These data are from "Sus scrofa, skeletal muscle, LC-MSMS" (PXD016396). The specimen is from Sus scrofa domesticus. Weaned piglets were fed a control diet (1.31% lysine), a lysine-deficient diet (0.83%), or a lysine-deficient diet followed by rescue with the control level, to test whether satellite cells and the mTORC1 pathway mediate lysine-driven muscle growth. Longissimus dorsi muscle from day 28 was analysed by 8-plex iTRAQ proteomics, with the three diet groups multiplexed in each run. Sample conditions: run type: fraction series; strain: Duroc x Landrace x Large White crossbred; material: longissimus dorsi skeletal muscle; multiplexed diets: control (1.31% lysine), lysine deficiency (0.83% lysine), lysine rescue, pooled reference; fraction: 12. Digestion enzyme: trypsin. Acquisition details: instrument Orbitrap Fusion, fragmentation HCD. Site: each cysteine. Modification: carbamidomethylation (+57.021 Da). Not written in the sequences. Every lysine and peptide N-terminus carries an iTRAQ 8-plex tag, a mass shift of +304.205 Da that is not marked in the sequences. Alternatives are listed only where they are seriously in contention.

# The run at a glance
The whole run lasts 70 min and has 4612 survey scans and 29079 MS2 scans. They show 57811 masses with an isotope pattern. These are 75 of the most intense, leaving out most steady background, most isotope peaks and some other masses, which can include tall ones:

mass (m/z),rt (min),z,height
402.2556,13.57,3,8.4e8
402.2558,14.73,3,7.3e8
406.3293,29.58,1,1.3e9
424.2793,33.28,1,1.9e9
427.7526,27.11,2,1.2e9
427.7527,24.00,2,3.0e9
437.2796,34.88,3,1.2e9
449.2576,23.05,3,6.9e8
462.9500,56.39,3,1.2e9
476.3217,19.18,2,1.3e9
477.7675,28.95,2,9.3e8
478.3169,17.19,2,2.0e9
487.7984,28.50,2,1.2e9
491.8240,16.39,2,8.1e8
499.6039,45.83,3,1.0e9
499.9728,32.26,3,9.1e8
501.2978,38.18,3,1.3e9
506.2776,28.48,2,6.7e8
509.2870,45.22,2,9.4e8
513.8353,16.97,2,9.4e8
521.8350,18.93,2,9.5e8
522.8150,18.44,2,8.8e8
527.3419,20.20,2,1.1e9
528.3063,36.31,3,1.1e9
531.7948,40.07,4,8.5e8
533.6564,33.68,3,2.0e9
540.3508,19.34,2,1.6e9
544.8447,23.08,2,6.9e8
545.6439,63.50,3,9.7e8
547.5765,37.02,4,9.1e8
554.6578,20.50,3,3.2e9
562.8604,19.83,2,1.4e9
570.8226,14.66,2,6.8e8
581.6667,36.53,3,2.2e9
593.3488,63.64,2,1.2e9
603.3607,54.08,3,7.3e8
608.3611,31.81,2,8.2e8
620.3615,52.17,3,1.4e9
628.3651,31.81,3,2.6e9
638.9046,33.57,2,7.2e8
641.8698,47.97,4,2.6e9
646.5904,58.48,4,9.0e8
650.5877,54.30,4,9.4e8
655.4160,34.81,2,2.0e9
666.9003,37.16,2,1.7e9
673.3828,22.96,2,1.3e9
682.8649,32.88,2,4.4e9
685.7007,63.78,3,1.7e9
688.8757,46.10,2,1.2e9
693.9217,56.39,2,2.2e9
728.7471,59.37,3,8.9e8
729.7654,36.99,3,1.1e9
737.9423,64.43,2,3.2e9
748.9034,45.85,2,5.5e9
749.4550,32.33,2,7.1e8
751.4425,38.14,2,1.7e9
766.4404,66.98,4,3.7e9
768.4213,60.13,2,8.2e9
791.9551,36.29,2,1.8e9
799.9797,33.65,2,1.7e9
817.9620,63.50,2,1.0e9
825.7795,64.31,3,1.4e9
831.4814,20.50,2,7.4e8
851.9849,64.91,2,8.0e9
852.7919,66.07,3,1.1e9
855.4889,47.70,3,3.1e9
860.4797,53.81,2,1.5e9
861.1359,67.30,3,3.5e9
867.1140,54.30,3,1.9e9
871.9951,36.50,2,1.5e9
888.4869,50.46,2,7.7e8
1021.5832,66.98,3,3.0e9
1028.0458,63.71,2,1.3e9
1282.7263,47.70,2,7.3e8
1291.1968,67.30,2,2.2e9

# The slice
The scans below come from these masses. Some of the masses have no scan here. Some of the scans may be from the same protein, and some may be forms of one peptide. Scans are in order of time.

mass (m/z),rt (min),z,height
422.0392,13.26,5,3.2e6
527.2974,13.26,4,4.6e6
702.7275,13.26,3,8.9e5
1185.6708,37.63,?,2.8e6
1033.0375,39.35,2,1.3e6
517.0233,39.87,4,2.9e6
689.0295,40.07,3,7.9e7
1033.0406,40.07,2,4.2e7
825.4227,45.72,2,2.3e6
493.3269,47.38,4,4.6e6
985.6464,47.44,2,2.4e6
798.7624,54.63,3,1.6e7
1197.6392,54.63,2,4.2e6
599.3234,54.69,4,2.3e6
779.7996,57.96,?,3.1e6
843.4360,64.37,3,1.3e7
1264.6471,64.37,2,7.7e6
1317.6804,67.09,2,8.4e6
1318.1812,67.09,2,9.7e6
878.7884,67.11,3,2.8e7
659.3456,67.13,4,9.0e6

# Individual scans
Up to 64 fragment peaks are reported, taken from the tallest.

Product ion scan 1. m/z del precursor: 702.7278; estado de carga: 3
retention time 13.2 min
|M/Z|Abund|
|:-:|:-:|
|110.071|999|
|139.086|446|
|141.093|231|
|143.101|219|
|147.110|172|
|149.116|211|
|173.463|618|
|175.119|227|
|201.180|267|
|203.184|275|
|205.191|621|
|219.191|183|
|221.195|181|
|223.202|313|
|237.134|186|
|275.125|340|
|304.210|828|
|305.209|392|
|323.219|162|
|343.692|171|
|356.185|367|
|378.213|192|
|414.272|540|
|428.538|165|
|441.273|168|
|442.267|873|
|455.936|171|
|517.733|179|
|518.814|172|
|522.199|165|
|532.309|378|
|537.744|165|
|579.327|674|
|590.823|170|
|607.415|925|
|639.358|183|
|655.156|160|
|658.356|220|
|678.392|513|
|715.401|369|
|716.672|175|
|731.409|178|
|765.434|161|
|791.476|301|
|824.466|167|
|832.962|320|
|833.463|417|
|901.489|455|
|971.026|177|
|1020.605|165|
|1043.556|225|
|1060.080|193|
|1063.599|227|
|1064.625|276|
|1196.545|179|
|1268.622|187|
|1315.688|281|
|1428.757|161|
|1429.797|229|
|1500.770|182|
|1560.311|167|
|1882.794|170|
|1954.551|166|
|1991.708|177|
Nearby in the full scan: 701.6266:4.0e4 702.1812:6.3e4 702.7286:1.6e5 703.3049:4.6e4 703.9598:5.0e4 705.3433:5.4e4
Assigned peaks:
y1: 175.119
y2: 607.415
y2 2+: 304.210
y6: 1063.599
y6 2+: 532.309
y8: 1315.688
y8 2+: 658.356
y9: 1428.757
y11 2+: 832.962
b1: 442.267
b2: 579.327
b3: 678.392
b4: 791.476
b6: 1043.556
b8-NH3: 1268.622
a1: 414.272
int HV: 237.134
imm H: 110.071
intact tag: 305.209
y11 2+ iso1: 833.463
Sequences that fit:
1) HHVLHDQNVDKR (0.99)

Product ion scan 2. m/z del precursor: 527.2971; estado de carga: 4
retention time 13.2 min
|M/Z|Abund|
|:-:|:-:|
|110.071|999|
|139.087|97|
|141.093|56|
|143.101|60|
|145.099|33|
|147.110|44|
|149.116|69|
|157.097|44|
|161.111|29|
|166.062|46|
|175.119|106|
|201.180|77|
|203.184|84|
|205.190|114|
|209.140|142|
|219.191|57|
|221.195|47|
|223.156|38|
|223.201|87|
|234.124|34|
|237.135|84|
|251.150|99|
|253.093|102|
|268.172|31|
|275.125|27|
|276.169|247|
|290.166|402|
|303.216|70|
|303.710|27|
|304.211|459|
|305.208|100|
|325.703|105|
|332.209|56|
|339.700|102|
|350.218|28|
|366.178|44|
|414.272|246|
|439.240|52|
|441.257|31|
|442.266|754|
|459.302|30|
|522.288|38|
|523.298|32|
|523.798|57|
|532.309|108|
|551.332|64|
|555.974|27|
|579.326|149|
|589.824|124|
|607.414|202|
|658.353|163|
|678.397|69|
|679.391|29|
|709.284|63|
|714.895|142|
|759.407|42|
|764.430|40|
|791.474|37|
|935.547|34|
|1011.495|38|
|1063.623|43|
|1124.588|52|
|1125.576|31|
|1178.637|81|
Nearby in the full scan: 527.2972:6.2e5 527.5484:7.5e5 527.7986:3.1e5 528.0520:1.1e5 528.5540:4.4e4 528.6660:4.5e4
The same neutral mass as scan 1, in a different charge state and at about the same time. Recurring here: scan 1's b3, b4, y1, y2, y2 2+, y6, y6 2+ and y8 2+.
Assigned peaks:
y1: 175.119
y2: 607.414
y2 2+: 304.211
y5: 935.547
y6: 1063.623
y6 2+: 532.309
y7: 1178.637
y7 2+: 589.824
y8 2+: 658.353
y8 3+: 439.240
y9 2+: 714.895
y10 2+: 764.430
b1: 442.266
b2: 579.326
b2 2+: 290.166
b3: 678.397
b3 2+: 339.700
b4: 791.474
b6 2+: 522.288
y6-H2O 2+: 523.298
y6-NH3 2+: 523.798
a1: 414.272
a2: 551.332
int HV-CO: 209.140
int LH-CO: 223.156
int HV: 237.135
int LH: 251.150
int HD: 253.093
int HVL: 350.218
int LHD: 366.178
imm H: 110.071
intact tag: 305.208
Sequences that fit:
1) HHVLHDQNVDKR (0.99)

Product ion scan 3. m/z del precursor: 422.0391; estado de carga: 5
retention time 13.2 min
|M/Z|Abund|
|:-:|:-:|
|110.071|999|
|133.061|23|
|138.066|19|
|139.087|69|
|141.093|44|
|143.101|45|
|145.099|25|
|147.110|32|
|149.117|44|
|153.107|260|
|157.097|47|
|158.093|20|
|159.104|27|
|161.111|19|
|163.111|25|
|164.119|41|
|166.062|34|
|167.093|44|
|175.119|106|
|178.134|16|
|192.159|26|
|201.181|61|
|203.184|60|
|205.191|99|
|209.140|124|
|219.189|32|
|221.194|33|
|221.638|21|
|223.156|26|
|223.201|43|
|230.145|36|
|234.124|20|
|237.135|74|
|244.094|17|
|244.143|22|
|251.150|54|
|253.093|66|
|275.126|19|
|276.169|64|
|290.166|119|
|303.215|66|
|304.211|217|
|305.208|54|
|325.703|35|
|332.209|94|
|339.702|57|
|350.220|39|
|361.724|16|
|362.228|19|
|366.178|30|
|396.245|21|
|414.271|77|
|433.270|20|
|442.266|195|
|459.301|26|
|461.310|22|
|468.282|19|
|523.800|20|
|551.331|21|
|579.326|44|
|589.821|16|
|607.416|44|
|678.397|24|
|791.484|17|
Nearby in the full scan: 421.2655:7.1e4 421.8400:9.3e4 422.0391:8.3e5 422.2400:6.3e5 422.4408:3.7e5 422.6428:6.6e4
The same neutral mass as scan 2, at another charge and at about the same time. Shared peaks include scan 2's b2 2+, b3, b3 2+, b4, y1, y2, y2 2+ and y7 2+.
Assigned peaks:
y1: 175.119
y2: 607.416
y2 2+: 304.211
y3 2+: 361.724
y5 2+: 468.282
y7 2+: 589.821
b1: 442.266
b1 2+: 221.638
b2: 579.326
b2 2+: 290.166
b3: 678.397
b3 2+: 339.702
b4: 791.484
b4 2+: 396.245
y1-NH3: 158.093
y6-NH3 2+: 523.800
a1: 414.271
a2: 551.331
int HV-CO: 209.140
int LH-CO: 223.156
int HV: 237.135
int DQ: 244.094
int LH: 251.150
int HD: 253.093
int LHD: 366.178
imm H: 110.071
intact tag: 305.208
Sequences that fit:
1) HHVLHDQNVDKR (0.99)

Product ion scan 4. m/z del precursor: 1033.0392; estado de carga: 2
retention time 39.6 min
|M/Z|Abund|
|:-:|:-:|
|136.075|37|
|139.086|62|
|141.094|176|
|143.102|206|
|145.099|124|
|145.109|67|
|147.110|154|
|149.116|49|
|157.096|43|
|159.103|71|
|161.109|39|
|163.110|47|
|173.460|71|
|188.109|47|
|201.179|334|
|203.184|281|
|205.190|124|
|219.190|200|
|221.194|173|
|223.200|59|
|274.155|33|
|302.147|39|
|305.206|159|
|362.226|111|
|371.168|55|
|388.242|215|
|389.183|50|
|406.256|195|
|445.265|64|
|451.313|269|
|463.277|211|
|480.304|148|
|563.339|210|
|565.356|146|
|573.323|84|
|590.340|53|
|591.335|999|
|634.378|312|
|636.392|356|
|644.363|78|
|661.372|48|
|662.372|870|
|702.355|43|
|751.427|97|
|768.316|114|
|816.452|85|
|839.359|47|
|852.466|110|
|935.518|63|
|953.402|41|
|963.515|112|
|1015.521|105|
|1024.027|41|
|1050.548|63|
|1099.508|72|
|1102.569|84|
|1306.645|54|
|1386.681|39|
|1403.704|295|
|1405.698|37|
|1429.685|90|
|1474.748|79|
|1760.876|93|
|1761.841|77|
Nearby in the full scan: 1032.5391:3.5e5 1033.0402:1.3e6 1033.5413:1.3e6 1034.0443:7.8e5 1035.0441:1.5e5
Assigned peaks:
y1: 451.313
y2: 565.356
y3: 636.392
y4: 751.427
y5: 852.466
y6: 1015.521
y7: 1102.569
y9: 1306.645
y10: 1403.704
y10 2+: 702.355
y11: 1474.748
b1: 406.256
b2: 463.277
b3: 591.335
b4: 662.372
b6: 816.452
b7: 963.515
b8: 1050.548
b11: 1429.685
y10-NH3: 1386.681
b2-H2O: 445.265
b3-H2O: 573.323
b4-H2O: 644.363
a3: 563.339
a4: 634.378
a7: 935.518
prec-H2O 2+: 1024.027
int PGF: 302.147
imm Y: 136.075
Sequences that fit:
1) TGQAPGFSYTDANK (0.99)

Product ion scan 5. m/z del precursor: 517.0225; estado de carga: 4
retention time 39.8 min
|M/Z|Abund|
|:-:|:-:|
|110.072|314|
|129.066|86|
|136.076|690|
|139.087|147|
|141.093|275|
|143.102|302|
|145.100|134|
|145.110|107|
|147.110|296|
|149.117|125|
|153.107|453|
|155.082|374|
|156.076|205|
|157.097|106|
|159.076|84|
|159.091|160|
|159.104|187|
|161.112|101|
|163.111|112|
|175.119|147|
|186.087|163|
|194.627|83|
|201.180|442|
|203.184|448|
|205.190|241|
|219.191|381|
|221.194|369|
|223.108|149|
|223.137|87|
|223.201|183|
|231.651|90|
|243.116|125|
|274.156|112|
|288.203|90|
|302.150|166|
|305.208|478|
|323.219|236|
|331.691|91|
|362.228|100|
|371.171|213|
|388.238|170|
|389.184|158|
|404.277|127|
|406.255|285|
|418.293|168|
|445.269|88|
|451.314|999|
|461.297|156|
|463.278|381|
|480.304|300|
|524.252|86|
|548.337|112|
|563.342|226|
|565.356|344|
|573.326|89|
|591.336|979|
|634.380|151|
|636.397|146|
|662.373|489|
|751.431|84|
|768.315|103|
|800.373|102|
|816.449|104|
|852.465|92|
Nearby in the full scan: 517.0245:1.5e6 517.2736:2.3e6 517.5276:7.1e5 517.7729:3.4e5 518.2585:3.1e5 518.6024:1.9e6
Same neutral mass as scan 4, at another charge and at about the same time. Shared peaks include scan 4's b2, b3, b4, b6, y1, y2, y3 and y5.
Assigned peaks:
y1: 451.314
y2: 565.356
y3: 636.397
y5: 852.465
b1: 406.255
b2: 463.278
b3: 591.336
b4: 662.373
b6: 816.449
y2-NH3: 548.337
b2-H2O: 445.269
b3-H2O: 573.326
a3: 563.342
a4: 634.380
int PGF: 302.150
imm Y: 136.076
intact tag: 305.208
Sequences that fit:
1) TGQAPGFSYTDANK (0.99)

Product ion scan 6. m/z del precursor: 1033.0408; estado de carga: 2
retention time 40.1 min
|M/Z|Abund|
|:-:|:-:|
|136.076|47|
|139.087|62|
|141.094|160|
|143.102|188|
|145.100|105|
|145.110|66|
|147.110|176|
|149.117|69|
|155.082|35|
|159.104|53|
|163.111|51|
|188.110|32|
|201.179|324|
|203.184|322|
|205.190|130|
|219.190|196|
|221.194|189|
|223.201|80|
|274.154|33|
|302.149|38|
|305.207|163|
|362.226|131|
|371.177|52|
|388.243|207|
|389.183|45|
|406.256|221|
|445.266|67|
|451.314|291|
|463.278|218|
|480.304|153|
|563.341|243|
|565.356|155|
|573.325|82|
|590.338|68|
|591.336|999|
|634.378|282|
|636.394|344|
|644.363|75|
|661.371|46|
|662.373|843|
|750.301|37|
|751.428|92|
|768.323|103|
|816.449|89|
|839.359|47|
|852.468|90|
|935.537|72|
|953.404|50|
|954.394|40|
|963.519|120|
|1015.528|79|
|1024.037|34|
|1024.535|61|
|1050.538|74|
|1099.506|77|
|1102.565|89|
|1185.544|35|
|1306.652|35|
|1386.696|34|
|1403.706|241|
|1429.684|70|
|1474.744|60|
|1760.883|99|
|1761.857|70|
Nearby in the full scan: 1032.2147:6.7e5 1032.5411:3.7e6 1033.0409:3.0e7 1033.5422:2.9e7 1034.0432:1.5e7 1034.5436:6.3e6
Same precursor as scan 4 and at about the same time. The peaks in common include scan 4's y3, y4, y5, y6, y7, y9, y10 and y11.
Assigned peaks:
y1: 451.314
y2: 565.356
y3: 636.394
y4: 751.428
y5: 852.468
y6: 1015.528
y7: 1102.565
y9: 1306.652
y10: 1403.706
y11: 1474.744
b1: 406.256
b2: 463.278
b3: 591.336
b4: 662.373
b6: 816.449
b7: 963.519
b8: 1050.538
b11: 1429.684
y10-NH3: 1386.696
b2-H2O: 445.266
b3-H2O: 573.325
b4-H2O: 644.363
a3: 563.341
a4: 634.378
prec-H2O 2+: 1024.037
prec-NH3 2+: 1024.535
int PG: 155.082
int PGF: 302.149
imm Y: 136.076
Sequences that fit:
1) TGQAPGFSYTDANK (0.99)

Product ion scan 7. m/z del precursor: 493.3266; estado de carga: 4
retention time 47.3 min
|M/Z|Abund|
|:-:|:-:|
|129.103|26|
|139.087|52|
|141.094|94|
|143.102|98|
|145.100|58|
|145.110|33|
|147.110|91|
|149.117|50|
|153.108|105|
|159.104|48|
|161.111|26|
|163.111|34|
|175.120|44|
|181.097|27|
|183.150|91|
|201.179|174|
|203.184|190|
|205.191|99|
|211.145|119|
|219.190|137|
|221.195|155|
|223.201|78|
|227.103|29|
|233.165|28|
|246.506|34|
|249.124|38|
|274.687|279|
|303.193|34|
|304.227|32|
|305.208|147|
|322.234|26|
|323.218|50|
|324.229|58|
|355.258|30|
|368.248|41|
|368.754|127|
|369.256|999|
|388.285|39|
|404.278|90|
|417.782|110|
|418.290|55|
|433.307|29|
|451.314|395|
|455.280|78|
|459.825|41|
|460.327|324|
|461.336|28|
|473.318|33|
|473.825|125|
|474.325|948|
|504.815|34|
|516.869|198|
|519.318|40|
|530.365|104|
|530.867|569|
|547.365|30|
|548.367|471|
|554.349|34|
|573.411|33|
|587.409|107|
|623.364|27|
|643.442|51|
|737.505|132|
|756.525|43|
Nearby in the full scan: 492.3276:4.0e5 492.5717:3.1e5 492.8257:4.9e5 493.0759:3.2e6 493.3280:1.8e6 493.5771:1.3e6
Assigned peaks:
y1: 451.314
y2: 548.367
y2 2+: 274.687
y5 2+: 455.280
b1: 737.505
b1 2+: 369.256
b2 2+: 417.782
b3 2+: 474.325
b4 2+: 530.867
b5 2+: 587.409
y1-H2O: 433.307
intact tag: 305.208
Sequences that fit:
1) KPLIIFTPK at M+1 (0.99)

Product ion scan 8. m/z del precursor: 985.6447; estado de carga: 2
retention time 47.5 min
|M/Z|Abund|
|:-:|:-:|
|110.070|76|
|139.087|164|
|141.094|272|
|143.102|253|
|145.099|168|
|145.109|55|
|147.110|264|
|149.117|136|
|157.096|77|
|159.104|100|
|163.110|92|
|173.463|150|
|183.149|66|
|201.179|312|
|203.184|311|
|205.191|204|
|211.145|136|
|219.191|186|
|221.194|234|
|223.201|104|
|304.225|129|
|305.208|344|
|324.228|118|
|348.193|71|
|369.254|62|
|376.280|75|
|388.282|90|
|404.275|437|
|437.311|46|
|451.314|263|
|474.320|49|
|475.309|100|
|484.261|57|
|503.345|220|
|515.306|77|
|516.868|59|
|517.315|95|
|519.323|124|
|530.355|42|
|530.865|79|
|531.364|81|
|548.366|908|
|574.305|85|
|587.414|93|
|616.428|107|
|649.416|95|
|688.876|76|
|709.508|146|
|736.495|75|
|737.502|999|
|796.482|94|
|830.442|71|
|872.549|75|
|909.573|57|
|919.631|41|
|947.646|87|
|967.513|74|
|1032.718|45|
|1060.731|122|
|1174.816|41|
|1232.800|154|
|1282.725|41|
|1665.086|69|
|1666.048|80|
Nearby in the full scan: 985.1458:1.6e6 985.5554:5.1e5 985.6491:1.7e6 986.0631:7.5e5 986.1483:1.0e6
Assigned peaks:
y1: 451.314
y2: 548.366
y3: 649.416
y4: 796.482
y5: 909.573
y8: 1232.800
b1: 737.502
b3: 947.646
b4: 1060.731
b4 2+: 530.865
b5 2+: 587.414
y2-H2O: 530.355
a1: 709.508
int PLI: 324.228
int PLII: 437.311
b4 2+ iso1: 531.364
Sequences that fit:
1) KPLIIFTPK at M+1 (0.99)

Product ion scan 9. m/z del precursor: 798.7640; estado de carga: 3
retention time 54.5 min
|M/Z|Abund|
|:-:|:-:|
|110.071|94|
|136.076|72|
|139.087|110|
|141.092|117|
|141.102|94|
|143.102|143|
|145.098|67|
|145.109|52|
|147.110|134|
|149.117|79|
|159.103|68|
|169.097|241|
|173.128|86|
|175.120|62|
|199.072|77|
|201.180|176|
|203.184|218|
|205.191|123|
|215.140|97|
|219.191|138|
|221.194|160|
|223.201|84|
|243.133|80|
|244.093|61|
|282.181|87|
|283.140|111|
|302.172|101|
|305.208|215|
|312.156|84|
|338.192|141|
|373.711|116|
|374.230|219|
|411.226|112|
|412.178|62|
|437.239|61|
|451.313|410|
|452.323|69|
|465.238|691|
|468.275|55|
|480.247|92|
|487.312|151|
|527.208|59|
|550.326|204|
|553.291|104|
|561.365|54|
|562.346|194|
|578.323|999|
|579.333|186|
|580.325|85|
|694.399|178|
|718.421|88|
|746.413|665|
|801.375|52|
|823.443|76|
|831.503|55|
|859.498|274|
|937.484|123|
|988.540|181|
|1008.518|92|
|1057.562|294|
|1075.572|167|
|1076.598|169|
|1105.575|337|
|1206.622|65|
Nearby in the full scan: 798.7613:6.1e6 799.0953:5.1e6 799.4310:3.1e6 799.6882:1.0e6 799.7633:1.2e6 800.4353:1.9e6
Assigned peaks:
y1: 451.313
y3: 694.399
y4: 823.443
y5: 937.484
y6: 1008.518
y7: 1105.575
y7 2+: 553.291
y8: 1206.622
b1: 465.238
b2: 578.323
b4: 746.413
b5: 859.498
b6: 988.540
b7: 1075.572
y2-H2O: 561.365
y2-NH3: 562.346
b7-H2O: 1057.562
a2: 550.326
a4: 718.421
a5: 831.503
int PA-CO: 141.102
int PA: 169.097
int LE: 243.133
int NE: 244.093
int IPA: 282.181
int PAN: 283.140
int SIT: 302.172
int PANE: 412.178
int PANED: 527.208
Sequences that fit:
1) CIPALESITPANEDQK (0.99)

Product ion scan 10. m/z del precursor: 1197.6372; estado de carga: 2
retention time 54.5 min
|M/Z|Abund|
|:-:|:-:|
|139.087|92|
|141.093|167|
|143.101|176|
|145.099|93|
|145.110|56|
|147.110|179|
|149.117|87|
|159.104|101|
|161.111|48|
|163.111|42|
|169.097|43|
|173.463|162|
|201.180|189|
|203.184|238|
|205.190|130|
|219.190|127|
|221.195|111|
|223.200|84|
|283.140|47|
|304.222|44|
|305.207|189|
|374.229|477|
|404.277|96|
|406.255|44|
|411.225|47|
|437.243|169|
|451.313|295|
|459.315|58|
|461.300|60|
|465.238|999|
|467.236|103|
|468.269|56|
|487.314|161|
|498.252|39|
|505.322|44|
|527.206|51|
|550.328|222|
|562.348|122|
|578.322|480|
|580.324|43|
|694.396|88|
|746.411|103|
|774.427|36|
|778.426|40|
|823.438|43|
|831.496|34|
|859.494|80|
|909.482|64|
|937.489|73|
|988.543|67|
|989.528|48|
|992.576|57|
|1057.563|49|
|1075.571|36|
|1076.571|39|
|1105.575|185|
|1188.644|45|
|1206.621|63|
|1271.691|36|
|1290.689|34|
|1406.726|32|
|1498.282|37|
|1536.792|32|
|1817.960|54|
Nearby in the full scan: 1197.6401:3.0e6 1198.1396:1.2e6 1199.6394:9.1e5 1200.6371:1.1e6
The same neutral mass as scan 9, at another charge and at about the same time. Recurring here: that scan's b6, b7, y1, y3, y4, y5, y7 and y8.
Assigned peaks:
y1: 451.313
y3: 694.396
y4: 823.438
y5: 937.489
y7: 1105.575
y8: 1206.621
y10: 1406.726
b1: 465.238
b2: 578.322
b4: 746.411
b5: 859.494
b6: 988.543
b7: 1075.571
b8: 1188.644
y2-NH3: 562.348
b7-H2O: 1057.563
b9-H2O: 1271.691
a1: 437.243
a2: 550.328
a5: 831.496
int PA: 169.097
int PAN: 283.140
int PALES: 498.252
int PANED: 527.206
b7 iso1: 1076.571
Sequences that fit:
1) CIPALESITPANEDQK (0.99)

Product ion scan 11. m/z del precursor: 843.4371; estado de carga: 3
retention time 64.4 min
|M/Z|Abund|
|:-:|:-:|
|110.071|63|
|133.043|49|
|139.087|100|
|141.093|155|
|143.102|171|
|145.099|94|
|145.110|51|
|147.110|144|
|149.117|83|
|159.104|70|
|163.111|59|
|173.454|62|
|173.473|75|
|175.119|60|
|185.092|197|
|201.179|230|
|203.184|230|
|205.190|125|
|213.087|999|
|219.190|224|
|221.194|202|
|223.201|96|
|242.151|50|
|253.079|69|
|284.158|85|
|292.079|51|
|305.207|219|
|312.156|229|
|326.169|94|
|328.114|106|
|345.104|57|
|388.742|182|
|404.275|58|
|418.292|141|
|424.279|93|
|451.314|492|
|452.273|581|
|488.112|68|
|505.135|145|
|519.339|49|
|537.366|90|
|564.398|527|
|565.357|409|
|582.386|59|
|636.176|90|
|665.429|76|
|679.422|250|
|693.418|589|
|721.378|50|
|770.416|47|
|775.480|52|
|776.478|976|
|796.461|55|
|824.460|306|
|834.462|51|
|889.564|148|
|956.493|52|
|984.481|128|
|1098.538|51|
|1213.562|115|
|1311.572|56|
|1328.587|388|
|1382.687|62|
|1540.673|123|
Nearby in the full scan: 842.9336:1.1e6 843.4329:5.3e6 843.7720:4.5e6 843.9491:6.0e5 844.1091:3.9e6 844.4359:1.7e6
Assigned peaks:
y1: 451.314
y2: 564.398
y3: 679.422
y4: 776.478
y4 2+: 388.742
y5: 889.564
b1: 452.273
b2: 565.357
b3: 693.418
b4: 824.460
b5: 984.481
b6: 1098.538
b7: 1213.562
b8: 1328.587
b10: 1540.673
b8-NH3: 1311.572
a1: 424.279
a2: 537.366
a3: 665.429
a4: 796.461
a5: 956.493
int DP-CO: 185.092
int DP: 213.087
int MC: 292.079
int PDV: 312.156
int LPD: 326.169
int DDP: 328.114
int NDD: 345.104
int CNDD: 505.135
imm C(cam): 133.043
Sequences that fit:
1) FLQMCNDDPDVLPDLK (0.99)

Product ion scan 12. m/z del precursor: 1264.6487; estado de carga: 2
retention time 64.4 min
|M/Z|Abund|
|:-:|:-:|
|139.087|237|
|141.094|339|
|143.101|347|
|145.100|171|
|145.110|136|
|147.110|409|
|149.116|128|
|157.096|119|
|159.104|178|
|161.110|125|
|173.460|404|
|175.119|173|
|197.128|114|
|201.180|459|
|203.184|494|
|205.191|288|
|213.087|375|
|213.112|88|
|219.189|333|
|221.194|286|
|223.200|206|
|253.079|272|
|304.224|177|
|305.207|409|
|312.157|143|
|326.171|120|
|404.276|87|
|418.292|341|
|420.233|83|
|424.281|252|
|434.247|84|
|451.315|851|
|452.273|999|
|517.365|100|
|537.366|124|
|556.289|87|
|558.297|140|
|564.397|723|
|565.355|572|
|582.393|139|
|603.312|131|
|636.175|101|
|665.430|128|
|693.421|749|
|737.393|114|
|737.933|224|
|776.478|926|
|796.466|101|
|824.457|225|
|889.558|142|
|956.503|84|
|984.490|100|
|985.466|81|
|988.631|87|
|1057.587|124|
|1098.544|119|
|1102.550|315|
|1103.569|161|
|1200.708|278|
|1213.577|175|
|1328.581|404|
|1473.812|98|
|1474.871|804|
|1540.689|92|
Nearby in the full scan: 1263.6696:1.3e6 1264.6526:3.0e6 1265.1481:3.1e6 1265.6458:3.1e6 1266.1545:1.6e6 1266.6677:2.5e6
The same neutral mass as scan 11, in a different charge state and at about the same time. Recurring here: that scan's b6, b7, b8, b10, y1, y2, y4 and y5.
Assigned peaks:
y1: 451.315
y2: 564.397
y4: 776.478
y5: 889.558
y6: 988.631
y8: 1200.708
b1: 452.273
b2: 565.355
b3: 693.421
b4: 824.457
b5: 984.490
b6: 1098.544
b7: 1213.577
b8: 1328.581
b10: 1540.689
a1: 424.281
a2: 537.366
a3: 665.430
a4: 796.466
int DP: 213.087
int LPD: 326.171
Sequences that fit:
1) FLQMCNDDPDVLPDLK (0.99)

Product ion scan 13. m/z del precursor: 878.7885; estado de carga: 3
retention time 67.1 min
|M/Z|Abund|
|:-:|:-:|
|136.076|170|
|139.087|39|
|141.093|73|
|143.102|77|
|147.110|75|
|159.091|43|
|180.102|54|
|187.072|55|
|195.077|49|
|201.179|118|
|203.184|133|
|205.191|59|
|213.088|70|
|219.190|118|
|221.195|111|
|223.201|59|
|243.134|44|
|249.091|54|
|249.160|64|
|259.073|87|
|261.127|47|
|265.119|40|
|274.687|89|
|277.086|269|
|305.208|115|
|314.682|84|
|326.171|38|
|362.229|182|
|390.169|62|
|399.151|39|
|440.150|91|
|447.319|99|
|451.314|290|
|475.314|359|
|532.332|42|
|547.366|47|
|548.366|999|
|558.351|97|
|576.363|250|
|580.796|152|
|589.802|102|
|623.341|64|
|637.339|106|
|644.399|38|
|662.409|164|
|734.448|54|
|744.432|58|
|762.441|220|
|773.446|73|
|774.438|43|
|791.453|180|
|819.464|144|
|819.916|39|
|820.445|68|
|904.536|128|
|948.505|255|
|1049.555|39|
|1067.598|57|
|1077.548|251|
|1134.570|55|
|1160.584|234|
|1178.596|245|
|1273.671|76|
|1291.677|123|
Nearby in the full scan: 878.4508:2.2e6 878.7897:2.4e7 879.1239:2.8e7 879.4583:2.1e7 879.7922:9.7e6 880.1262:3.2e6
Assigned peaks:
y1: 451.314
y2: 548.366
y2 2+: 274.687
y3: 662.409
y4: 791.453
y5: 904.536
y6: 1067.598
b1: 362.229
b2: 475.314
b3: 576.363
b4: 762.441
b5: 819.464
b6: 948.505
b7: 1077.548
b8: 1178.596
b9: 1291.677
y3-H2O: 644.399
y4-H2O: 773.446
b3-H2O: 558.351
b4-H2O: 744.432
b8-H2O: 1160.584
b9-H2O: 1273.671
a2: 447.319
a4: 734.448
a7: 1049.555
int GE: 187.072
int LE: 243.134
int M(ox)E-CO: 249.091
int M(ox)E-H2O: 259.073
int LM(ox): 261.127
int M(ox)E: 277.086
int LM(ox)E: 390.169
imm Y: 136.076
imm W: 159.091
Sequences that fit:
1) GITWGEETLM(ox)EYLENPK (0.99)

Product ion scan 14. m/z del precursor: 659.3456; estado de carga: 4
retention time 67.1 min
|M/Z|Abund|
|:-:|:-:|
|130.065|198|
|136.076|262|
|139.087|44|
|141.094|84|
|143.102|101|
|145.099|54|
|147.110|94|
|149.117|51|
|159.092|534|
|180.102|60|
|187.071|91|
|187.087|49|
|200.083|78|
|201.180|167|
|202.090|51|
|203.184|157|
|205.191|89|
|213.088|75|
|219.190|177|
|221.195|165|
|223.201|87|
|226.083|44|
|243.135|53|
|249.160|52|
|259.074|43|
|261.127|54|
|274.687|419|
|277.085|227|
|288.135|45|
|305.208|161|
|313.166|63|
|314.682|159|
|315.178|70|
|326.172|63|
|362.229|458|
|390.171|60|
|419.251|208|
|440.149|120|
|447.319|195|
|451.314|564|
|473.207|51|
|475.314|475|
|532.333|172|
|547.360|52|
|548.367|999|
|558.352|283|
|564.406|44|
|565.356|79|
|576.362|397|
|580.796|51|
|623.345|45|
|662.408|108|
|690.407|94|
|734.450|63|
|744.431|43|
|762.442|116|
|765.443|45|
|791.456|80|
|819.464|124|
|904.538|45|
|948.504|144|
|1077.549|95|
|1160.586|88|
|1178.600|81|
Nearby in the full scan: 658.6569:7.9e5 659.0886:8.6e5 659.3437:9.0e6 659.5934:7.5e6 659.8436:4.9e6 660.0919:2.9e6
Same neutral mass as scan 13, at another charge and at about the same time. Recurring here: scan 13's b7, b8, y1, y2, y2 2+, y3, y4 and y5.
Assigned peaks:
y1: 451.314
y2: 548.367
y2 2+: 274.687
y3: 662.408
y4: 791.456
y5: 904.538
b1: 362.229
b2: 475.314
b3: 576.362
b4: 762.442
b5: 819.464
b6: 948.504
b7: 1077.549
b8: 1178.600
b3-H2O: 558.352
b4-H2O: 744.431
b8-H2O: 1160.586
a2: 447.319
a4: 734.450
int GE: 187.071
int LE: 243.135
int M(ox)E-H2O: 259.074
int LM(ox): 261.127
int M(ox)E: 277.085
int TW: 288.135
int M(ox)EY: 440.149
imm Y: 136.076
imm W: 159.092
intact tag: 305.208
Sequences that fit:
1) GITWGEETLM(ox)EYLENPK (0.99)

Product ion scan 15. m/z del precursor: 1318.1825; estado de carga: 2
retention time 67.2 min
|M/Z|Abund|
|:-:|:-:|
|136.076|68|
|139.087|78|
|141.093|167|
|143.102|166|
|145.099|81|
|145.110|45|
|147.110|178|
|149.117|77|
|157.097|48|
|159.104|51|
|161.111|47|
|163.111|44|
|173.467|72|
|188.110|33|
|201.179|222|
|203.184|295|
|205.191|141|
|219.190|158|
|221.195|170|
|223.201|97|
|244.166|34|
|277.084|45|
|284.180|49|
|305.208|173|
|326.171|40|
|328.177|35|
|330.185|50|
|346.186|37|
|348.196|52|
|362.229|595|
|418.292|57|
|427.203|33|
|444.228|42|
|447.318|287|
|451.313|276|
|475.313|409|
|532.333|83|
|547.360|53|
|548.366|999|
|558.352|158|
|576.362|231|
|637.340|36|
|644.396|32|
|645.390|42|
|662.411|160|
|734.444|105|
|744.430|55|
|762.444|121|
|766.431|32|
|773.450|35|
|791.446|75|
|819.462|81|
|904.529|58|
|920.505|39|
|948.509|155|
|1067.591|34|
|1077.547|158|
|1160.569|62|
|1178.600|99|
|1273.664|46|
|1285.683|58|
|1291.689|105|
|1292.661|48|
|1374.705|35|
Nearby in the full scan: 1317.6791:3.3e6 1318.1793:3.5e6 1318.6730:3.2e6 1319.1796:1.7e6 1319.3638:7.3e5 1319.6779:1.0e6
Assigned peaks:
y1: 451.313
y2: 548.366
y3: 662.411
y4: 791.446
y5: 904.529
y6: 1067.591
b1: 362.229
b2: 475.313
b3: 576.362
b4: 762.444
b5: 819.462
b6: 948.509
b7: 1077.547
b8: 1178.600
b9: 1291.689
y3-H2O: 644.396
y3-NH3: 645.390
y4-H2O: 773.450
b3-H2O: 558.352
b4-H2O: 744.430
b8-H2O: 1160.569
b9-H2O: 1273.664
b10-CH4SO: 1374.705
a2: 447.318
a4: 734.444
a6: 920.505
prec-CH4SO 2+: 1285.683
int M(ox)E: 277.084
imm Y: 136.076
Sequences that fit:
1) GITWGEETLM(ox)EYLENPK at M+1 (0.99)

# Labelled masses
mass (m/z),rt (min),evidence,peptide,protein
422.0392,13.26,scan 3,HHVLHDQNVDKR,OGDH
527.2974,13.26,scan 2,HHVLHDQNVDKR,OGDH
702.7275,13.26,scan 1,HHVLHDQNVDKR,OGDH
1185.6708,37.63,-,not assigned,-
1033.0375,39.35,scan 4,TGQAPGFSYTDANK,CYCS
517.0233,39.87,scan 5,TGQAPGFSYTDANK,CYCS
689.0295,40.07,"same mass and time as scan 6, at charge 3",TGQAPGFSYTDANK,CYCS
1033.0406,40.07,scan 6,TGQAPGFSYTDANK,CYCS
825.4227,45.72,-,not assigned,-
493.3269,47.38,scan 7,KPLIIFTPK at M+1,OGDH
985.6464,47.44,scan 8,KPLIIFTPK at M+1,OGDH
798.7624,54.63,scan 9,CIPALESITPANEDQK,"60 kDa heat shock protein, mitochondrial (F1SMZ7)"
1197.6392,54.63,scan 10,CIPALESITPANEDQK,"60 kDa heat shock protein, mitochondrial (F1SMZ7)"
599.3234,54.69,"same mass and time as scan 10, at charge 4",CIPALESITPANEDQK,"60 kDa heat shock protein, mitochondrial (F1SMZ7)"
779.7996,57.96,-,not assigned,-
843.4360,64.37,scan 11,FLQMCNDDPDVLPDLK,OGDH
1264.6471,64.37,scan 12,FLQMCNDDPDVLPDLK,OGDH
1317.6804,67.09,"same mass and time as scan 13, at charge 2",GITWGEETLM(ox)EYLENPK,CYCS
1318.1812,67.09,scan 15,GITWGEETLM(ox)EYLENPK at M+1,CYCS
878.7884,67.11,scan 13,GITWGEETLM(ox)EYLENPK,CYCS
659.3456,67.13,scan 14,GITWGEETLM(ox)EYLENPK,CYCS

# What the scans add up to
- Scans 1, 2, 3, 7, 8, 11 and 12: 3 peptides of 2-oxoglutarate dehydrogenase complex component E1 (OGDH, A0A286ZV48). These scans cover residues 644-655, 755-770 and 809-817 of its 980 residues.
- Scans 4, 5, 6, 13, 14 and 15: 2 peptides of Cytochrome c (CYCS, P62895). These scans cover residues 41-54 and 57-73 of its 105 residues.